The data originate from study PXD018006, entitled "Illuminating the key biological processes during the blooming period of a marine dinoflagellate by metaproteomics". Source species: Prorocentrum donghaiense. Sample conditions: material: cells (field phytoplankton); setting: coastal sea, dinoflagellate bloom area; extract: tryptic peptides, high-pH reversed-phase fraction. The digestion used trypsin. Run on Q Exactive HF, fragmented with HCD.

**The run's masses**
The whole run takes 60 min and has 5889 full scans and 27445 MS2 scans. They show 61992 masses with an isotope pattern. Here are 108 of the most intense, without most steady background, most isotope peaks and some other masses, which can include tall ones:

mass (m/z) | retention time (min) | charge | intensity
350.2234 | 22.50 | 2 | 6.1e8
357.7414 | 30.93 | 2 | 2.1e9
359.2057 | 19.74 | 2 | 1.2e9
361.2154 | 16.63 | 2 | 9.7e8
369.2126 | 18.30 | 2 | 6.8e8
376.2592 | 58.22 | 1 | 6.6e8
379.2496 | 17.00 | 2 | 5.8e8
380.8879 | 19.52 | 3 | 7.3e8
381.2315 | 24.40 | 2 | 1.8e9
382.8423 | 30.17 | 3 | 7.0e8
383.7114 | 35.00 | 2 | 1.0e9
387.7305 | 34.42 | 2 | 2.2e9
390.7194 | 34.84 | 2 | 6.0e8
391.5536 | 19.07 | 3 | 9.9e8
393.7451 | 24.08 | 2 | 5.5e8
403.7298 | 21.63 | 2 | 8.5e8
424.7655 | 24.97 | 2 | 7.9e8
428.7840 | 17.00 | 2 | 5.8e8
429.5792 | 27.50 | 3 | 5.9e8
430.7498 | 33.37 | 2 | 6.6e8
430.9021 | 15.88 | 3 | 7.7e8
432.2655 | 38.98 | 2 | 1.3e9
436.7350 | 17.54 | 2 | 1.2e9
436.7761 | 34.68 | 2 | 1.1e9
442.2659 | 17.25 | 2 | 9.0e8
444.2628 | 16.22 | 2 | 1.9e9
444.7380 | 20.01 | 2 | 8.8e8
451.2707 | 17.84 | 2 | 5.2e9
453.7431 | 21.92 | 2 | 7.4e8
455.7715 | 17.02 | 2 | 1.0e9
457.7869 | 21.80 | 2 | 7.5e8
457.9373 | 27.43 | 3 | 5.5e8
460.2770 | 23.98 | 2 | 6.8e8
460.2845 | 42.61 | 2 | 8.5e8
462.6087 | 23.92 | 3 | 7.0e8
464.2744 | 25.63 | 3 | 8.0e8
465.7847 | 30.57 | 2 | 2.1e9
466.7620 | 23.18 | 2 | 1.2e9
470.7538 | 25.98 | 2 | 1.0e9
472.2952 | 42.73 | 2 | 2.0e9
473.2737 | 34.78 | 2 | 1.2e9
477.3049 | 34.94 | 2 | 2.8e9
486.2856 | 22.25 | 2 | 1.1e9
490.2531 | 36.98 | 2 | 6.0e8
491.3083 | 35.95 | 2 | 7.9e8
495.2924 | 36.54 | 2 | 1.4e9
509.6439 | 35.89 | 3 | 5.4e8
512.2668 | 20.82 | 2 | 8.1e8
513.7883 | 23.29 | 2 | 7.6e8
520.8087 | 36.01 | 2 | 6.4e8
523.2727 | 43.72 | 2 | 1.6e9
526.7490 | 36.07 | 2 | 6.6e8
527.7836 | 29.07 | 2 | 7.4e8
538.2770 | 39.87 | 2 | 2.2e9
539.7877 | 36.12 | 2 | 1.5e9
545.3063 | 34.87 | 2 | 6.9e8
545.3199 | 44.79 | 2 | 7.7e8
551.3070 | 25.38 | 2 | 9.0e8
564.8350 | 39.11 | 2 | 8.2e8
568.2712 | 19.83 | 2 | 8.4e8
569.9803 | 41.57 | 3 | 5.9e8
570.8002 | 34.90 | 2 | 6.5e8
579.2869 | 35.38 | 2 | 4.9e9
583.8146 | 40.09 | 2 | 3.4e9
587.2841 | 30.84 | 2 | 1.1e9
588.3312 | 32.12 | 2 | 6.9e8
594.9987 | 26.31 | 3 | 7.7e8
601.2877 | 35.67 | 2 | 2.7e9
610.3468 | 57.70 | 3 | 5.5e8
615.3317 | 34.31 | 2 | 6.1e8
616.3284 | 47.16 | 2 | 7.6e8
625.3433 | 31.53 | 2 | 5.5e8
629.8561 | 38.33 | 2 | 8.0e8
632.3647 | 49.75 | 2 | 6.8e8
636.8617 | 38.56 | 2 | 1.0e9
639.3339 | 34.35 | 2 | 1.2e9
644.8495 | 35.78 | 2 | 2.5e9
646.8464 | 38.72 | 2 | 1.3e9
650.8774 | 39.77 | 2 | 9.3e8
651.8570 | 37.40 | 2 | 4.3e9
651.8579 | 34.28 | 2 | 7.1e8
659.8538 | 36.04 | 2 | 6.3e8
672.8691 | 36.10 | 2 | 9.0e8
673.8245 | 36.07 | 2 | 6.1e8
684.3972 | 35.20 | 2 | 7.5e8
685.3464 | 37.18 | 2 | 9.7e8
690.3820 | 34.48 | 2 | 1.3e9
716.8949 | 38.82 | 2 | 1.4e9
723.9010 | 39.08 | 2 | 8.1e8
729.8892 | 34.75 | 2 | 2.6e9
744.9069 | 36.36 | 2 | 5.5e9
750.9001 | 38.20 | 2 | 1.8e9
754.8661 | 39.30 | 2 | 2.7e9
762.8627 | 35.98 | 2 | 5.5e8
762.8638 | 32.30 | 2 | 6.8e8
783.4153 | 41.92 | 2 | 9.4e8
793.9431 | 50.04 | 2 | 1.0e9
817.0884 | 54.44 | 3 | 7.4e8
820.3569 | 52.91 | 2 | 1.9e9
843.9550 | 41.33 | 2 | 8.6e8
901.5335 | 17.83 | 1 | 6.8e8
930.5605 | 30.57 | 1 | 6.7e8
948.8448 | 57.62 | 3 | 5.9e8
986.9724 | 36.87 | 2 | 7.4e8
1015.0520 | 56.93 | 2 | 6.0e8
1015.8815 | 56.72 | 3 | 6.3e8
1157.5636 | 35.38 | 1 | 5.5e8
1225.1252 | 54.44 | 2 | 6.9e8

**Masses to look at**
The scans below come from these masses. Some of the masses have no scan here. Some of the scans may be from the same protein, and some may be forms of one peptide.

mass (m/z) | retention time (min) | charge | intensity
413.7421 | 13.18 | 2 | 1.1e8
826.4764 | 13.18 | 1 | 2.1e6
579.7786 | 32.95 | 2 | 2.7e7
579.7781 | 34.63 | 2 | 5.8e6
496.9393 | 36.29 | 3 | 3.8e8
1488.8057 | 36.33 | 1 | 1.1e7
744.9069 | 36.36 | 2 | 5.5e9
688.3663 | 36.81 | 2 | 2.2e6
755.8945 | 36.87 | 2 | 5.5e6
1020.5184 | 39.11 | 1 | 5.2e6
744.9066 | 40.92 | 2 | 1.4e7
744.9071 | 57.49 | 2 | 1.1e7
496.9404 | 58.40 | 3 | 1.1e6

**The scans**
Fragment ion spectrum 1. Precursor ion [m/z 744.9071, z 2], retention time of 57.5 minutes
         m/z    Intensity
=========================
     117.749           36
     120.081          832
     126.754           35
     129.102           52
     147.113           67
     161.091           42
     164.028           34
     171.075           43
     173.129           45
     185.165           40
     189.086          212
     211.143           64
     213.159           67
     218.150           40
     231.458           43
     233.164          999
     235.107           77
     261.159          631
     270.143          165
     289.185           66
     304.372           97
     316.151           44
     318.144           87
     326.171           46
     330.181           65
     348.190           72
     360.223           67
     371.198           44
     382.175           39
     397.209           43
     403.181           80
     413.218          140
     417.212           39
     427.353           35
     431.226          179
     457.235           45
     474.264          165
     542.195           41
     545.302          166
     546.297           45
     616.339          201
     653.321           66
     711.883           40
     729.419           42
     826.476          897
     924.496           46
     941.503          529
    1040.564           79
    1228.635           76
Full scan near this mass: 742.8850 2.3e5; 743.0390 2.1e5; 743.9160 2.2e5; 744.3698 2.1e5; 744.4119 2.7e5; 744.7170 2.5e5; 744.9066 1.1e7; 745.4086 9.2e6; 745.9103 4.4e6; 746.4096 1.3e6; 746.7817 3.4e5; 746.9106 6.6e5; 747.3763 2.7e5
Marked peaks: y1 = 147.113, y2 = 218.150, y3 = 289.185, y4 = 360.223, y5 = 474.264, y6 = 545.302, y7 = 616.339, y8 = 729.419, y9 = 826.476, y10 = 941.503, y11 = 1040.564, y13 = 1228.635, b2 = 261.159, b3 = 348.190, y1-H2O = 129.102, y5-NH3 = 457.235, b3-H2O = 330.181, b4-H2O = 431.226, a2 = 233.164, internal ST-CO = 161.091, internal ST-H2O = 171.075, internal ST = 189.086, internal PL = 211.143, internal FS = 235.107, internal TVD = 316.151, internal DPL = 326.171, internal DPLA = 397.209, internal STVD = 403.181, imm F = 120.081
Ranked matches:
1. LFSTVDPLAANAAAK (confidence 0.99)

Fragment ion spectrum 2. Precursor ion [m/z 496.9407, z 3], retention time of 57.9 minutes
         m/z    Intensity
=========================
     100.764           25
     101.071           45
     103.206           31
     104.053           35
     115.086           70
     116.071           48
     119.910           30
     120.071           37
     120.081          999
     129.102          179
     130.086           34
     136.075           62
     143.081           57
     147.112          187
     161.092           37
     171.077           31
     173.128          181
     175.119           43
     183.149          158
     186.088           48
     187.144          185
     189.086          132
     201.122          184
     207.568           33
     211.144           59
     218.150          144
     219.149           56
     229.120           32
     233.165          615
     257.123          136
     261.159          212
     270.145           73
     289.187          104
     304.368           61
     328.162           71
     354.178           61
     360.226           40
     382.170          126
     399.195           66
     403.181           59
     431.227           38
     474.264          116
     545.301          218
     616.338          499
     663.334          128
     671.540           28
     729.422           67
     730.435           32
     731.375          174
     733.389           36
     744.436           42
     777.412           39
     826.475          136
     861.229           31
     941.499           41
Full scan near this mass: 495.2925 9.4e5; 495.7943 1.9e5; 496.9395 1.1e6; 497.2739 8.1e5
Same neutral mass as scan 1, in a different charge state and at about the same time. Recurring here: scan 1's y3, y4, y5, y6, y7, y8, y9 and y10.
Marked peaks: y1 = 147.112, y2 = 218.150, y3 = 289.187, y4 = 360.226, y5 = 474.264, y6 = 545.301, y7 = 616.338, y8 = 729.422, y9 = 826.475, y10 = 941.499, b2 = 261.159, b6 = 663.334, y1-H2O = 129.102, y1-NH3 = 130.086, y2-NH3 = 201.122, y5-NH3²⁺ = 229.120, b4-H2O = 431.227, a2 = 233.165, internal AA-CO = 115.086, internal AA = 143.081, internal ST-CO = 161.092, internal ST-H2O = 171.077, internal PL-CO = 183.149, internal AN = 186.088, internal ST = 189.086, internal PL = 211.144, internal AAN = 257.123, internal AANA = 328.162, internal STVD = 403.181, imm F = 120.081
Ranked matches:
1. LFSTVDPLAANAAAK (confidence 0.99)

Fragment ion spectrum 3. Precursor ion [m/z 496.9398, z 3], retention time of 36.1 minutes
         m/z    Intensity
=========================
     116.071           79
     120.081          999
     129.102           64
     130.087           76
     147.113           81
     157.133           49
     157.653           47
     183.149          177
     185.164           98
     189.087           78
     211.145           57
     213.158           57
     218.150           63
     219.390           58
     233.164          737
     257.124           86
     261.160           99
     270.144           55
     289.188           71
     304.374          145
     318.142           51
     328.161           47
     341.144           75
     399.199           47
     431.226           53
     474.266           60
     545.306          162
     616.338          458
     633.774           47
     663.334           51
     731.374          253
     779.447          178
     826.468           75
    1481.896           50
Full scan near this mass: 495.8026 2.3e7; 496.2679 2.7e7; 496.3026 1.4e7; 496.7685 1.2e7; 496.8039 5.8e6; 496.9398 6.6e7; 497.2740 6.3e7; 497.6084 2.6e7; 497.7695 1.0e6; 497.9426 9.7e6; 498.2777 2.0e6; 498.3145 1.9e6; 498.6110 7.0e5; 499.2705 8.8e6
The same neutral mass as scan 1, at another charge, but 21 min earlier. Recurring here: scan 1's b2, y1, y2, y3, y5, y6, y7 and y9.
Marked peaks: y1 = 147.113, y2 = 218.150, y3 = 289.188, y5 = 474.266, y6 = 545.306, y7 = 616.338, y9 = 826.468, b2 = 261.160, b6 = 663.334, y1-H2O = 129.102, y1-NH3 = 130.087, b4-H2O = 431.226, a2 = 233.164, internal PL-CO = 183.149, internal ST = 189.087, internal PL = 211.145, internal AAN = 257.124, internal AANA = 328.161, imm F = 120.081
Ranked matches:
1. LFSTVDPLAANAAAK (confidence 0.99)

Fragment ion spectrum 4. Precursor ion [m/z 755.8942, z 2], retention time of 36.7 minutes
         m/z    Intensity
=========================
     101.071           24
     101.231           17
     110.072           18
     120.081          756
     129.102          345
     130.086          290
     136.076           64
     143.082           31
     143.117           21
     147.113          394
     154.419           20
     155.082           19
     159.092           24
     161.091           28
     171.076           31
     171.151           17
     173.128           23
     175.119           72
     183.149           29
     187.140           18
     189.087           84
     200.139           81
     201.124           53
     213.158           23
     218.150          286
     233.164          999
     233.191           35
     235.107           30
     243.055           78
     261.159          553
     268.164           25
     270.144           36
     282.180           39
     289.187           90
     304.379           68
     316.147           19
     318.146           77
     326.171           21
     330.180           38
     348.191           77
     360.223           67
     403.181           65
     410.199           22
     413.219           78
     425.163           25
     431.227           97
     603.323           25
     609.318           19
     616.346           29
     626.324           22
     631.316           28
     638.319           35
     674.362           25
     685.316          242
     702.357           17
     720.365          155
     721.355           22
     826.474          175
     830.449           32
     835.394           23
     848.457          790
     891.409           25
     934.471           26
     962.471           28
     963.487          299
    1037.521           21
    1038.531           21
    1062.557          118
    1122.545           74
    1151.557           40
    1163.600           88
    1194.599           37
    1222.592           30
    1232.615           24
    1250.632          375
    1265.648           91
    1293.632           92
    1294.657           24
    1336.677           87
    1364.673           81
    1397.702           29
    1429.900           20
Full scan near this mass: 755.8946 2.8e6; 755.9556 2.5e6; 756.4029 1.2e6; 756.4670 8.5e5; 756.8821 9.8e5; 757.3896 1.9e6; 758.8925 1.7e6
Compared with scan 2, this peptide measures about 21.97 Da heavier. Recurring here: scan 2's b2, y1, y2, y3, y4, y7 and y9. Shifted by that mass: that scan's b6 to 685.316, y10 to 963.487.
Marked peaks: y1 = 147.113, y2 = 218.150, y3 = 289.187, y4 = 360.223, y7 = 616.346, y9 = 826.474, y10 = 963.487, y11 = 1062.557, y12 = 1163.600, y13 = 1250.632, y14 = 1397.702, b2 = 261.159, b3 = 348.191, b6 = 685.316, b10 = 1037.521, b13 = 1293.632, b14 = 1364.673, y1-H2O = 129.102, y1-NH3 = 130.086, y2-H2O = 200.139, y2-NH3 = 201.124, y13-H2O = 1232.615, b3-H2O = 330.180, b4-H2O = 431.227, a2 = 233.164, a13 = 1265.648, a14 = 1336.677, internal AA = 143.082, internal ST-CO = 161.091, internal ST-H2O = 171.076, internal ST = 189.087, internal FS = 235.107, internal PLA = 282.180, internal STVD(+21.98) = 425.163, imm F = 120.081, b10 iso1 = 1038.531
Ranked matches:
1. LFSTVDPLAANAAAK with a sodium ion in place of a proton (+21.982 Da) (unlocalised) (confidence 0.90)

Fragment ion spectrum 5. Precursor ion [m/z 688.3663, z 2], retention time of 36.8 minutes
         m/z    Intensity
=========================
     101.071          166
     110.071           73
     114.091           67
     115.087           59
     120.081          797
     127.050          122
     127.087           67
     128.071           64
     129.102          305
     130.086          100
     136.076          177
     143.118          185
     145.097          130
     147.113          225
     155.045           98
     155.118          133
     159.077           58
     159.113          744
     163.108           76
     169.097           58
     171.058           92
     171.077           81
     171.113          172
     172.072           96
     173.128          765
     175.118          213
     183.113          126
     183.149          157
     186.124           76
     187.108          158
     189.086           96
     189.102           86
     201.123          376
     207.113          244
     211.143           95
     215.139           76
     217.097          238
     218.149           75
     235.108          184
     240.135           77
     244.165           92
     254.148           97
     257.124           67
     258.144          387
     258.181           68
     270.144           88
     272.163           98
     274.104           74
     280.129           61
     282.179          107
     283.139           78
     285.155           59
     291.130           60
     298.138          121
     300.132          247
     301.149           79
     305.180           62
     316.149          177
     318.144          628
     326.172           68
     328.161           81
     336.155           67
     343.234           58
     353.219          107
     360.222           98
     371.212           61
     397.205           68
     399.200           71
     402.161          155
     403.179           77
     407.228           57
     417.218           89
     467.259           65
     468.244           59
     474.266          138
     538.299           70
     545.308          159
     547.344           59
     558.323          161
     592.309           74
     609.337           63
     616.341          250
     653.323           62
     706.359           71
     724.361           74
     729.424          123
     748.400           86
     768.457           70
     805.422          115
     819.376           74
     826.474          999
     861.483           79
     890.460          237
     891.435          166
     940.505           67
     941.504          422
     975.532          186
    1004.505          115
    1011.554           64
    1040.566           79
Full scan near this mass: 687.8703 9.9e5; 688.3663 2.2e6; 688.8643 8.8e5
Against scan 3, the neutral mass is about 113.08 Da lighter. The peaks in common include that scan's y1, y2, y5, y6, y7 and y9.
Marked peaks: y1 = 147.113, y2 = 218.149, y4 = 360.222, y5 = 474.266, y6 = 545.308, y7 = 616.341, y8 = 729.424, y9 = 826.474, y10 = 941.504, y11 = 1040.566, b2 = 235.108, b3 = 336.155, y1-H2O = 129.102, y1-NH3 = 130.086, y2-NH3 = 201.123, y3-NH3 = 272.163, b2-H2O = 217.097, b3-H2O = 318.144, a2 = 207.113, internal AAN = 257.124, internal PLA = 282.179, internal TVD-H2O = 298.138, internal TVD = 316.149, internal DPL = 326.172, internal AANA = 328.161, internal PLAA = 353.219, internal DPLA = 397.205, internal STVD = 403.179, internal PLAAN = 467.259, internal PLAANA = 538.299, imm F = 120.081
Ranked matches:
1. FSTVDPLAANAAAK (confidence 0.99)

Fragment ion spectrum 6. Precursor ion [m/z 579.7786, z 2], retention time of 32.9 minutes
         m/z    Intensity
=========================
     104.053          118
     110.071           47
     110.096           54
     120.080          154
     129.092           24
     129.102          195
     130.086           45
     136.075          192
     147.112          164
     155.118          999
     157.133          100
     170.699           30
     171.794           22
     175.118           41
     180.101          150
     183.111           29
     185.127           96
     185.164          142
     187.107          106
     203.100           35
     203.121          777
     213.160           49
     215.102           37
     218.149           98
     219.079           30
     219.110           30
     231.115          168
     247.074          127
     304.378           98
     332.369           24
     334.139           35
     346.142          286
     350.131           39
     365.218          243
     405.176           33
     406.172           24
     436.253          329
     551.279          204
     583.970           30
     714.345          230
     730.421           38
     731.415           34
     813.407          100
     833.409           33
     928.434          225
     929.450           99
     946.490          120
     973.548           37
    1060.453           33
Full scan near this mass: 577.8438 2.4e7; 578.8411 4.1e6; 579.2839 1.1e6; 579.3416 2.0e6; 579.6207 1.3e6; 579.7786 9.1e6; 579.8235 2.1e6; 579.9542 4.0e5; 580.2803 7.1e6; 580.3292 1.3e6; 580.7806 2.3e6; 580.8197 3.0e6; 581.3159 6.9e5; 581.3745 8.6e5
Marked peaks: y1 = 147.112, y2 = 218.149, y3 = 365.218, y4 = 436.253, y5 = 551.279, y6 = 714.345, y7 = 813.407, y8 = 928.434, b2 = 231.115, b3 = 346.142, y1-H2O = 129.102, y1-NH3 = 130.086, a2 = 203.121, internal DV-CO = 187.107, internal DV = 215.102, internal MD-CO = 219.079, internal AF = 219.110, internal MD = 247.074, internal N(+0.98)AF = 334.139, internal YN(+0.98)A = 350.131, internal N(+0.98)AFA = 405.176, imm M = 104.053, imm F = 120.080, imm Y = 136.075
Ranked matches:
1. VMDVYN(+0.98)AFAK (confidence 0.99)

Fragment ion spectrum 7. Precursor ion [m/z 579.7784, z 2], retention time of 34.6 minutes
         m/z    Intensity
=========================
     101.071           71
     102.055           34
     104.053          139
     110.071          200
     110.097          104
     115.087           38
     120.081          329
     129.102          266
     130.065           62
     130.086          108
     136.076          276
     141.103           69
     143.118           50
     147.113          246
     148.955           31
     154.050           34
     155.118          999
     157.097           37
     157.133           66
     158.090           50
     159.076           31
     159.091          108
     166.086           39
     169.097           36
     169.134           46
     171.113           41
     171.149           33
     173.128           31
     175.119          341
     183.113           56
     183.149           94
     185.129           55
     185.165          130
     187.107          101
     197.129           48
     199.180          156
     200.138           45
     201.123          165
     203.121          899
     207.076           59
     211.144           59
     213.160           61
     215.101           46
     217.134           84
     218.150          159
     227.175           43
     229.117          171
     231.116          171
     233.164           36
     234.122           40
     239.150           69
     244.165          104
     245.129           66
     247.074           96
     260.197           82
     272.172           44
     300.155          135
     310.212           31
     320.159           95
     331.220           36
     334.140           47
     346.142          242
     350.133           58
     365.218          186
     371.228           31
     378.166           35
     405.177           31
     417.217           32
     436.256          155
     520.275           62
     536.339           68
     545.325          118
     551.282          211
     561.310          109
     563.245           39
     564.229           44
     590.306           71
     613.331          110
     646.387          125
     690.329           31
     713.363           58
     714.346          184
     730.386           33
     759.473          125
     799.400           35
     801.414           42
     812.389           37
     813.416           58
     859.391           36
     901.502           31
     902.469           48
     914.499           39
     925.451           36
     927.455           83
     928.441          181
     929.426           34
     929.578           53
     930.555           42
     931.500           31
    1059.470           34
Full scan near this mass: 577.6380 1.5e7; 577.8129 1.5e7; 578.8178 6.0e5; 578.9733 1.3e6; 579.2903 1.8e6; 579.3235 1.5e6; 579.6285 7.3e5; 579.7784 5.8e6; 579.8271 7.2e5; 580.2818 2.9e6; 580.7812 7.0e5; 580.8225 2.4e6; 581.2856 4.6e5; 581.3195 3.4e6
The same precursor as scan 6, but 2 min later. Shared peaks include scan 6's y1, y2, y3, y4, y5, y6, y7 and y8.
Marked peaks: y1 = 147.113, y2 = 218.150, y3 = 365.218, y4 = 436.256, y5 = 551.282, y6 = 714.346, y7 = 813.416, y8 = 928.441, b2 = 231.116, b3 = 346.142, y1-H2O = 129.102, y1-NH3 = 130.086, y2-H2O = 200.138, y2-NH3 = 201.123, a2 = 203.121, internal N(+0.98)AF = 334.140, internal YN(+0.98)A = 350.133, internal DVY = 378.166, internal N(+0.98)AFA = 405.177, imm M = 104.053, imm F = 120.081, imm Y = 136.076
Ranked matches:
1. VMDVYN(+0.98)AFAK (confidence 0.99)

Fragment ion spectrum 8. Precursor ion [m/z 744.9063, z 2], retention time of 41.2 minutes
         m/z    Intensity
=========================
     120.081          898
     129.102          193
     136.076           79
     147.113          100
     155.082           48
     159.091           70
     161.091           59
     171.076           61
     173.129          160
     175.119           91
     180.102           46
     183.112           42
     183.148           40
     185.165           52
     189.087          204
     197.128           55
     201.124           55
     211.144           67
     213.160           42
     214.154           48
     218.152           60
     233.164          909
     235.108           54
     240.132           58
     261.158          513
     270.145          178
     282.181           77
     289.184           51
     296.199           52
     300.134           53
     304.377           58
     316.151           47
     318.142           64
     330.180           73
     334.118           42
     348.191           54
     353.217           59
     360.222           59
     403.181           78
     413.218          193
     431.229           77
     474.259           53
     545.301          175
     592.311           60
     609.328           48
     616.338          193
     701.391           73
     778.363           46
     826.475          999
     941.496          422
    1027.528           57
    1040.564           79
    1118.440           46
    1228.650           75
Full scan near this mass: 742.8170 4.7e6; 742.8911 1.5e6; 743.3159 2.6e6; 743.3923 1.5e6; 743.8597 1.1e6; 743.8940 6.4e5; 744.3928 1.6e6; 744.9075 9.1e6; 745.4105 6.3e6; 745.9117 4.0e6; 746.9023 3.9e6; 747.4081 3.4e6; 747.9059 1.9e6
Same neutral mass as scan 3, in a different charge state, but 5 min later. Shared peaks include scan 3's b2, y1, y2, y3, y5, y6, y7 and y9.
Marked peaks: y1 = 147.113, y2 = 218.152, y3 = 289.184, y4 = 360.222, y5 = 474.259, y6 = 545.301, y7 = 616.338, y9 = 826.475, y10 = 941.496, y11 = 1040.564, y13 = 1228.650, b2 = 261.158, b3 = 348.191, y1-H2O = 129.102, y2-NH3 = 201.124, b3-H2O = 330.180, b4-H2O = 431.229, a2 = 233.164, internal ST-CO = 161.091, internal ST-H2O = 171.076, internal PL-CO = 183.148, internal ST = 189.087, internal PL = 211.144, internal FS = 235.108, internal PLA = 282.181, internal TVD = 316.151, internal PLAA = 353.217, internal STVD = 403.181, imm F = 120.081
Ranked matches:
1. LFSTVDPLAANAAAK (confidence 0.99)

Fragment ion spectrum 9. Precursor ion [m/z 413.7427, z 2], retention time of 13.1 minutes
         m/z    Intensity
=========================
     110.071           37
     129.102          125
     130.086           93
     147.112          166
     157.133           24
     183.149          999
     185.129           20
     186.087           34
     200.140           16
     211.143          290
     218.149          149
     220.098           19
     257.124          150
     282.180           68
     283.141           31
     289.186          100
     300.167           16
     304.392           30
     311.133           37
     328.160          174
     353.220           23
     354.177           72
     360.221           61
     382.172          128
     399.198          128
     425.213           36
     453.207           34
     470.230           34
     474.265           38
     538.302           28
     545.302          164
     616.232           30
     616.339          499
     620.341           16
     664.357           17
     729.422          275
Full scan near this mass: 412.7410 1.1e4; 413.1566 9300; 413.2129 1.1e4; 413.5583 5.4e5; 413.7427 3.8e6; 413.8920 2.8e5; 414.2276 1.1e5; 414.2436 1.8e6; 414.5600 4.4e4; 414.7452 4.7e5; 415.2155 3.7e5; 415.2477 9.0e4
Against scan 5, this peptide measures about 549.25 Da lighter. The peaks in common include that scan's y1, y2, y4, y5, y6, y7 and y8.
Marked peaks: y1 = 147.112, y2 = 218.149, y3 = 289.186, y4 = 360.221, y5 = 474.265, y6 = 545.302, y7 = 616.339, y8 = 729.422, b2 = 211.143, b3 = 282.180, b4 = 353.220, b6 = 538.302, y1-H2O = 129.102, y1-NH3 = 130.086, y2-H2O = 200.140, a2 = 183.149, internal LA-CO = 157.133, internal LA = 185.129, internal AN = 186.087, internal AAN = 257.124, internal AANA = 328.160
Ranked matches:
1. PLAANAAAK (confidence 0.99)

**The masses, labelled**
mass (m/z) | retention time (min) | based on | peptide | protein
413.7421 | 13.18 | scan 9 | PLAANAAAK | PCP
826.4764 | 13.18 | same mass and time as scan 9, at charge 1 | PLAANAAAK | PCP
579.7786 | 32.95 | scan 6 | VMDVYN(+0.98)AFAK | PCP
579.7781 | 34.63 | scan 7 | VMDVYN(+0.98)AFAK | PCP
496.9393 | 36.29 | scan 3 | LFSTVDPLAANAAAK | PCP
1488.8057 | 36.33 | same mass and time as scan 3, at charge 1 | LFSTVDPLAANAAAK | PCP
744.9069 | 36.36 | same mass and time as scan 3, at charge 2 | LFSTVDPLAANAAAK | PCP
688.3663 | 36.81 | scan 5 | FSTVDPLAANAAAK | PCP
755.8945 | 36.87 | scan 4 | LFSTVDPLAANAAAK with a sodium ion in place of a proton (+21.982 Da); the site is not settled | PCP
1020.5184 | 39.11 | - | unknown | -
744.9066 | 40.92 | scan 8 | LFSTVDPLAANAAAK | PCP
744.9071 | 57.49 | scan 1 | LFSTVDPLAANAAAK | PCP
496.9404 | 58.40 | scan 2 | LFSTVDPLAANAAAK | PCP

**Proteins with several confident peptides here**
- Scans 1, 2, 3, 4, 5, 6, 7, 8 and 9: 4 peptides of Peridinin-chlorophyll a-binding protein (PCP, A0A2U8YM09, Prorocentrum donghaiense). These scans cover residues 319-328 and 338-352 of its 365 residues.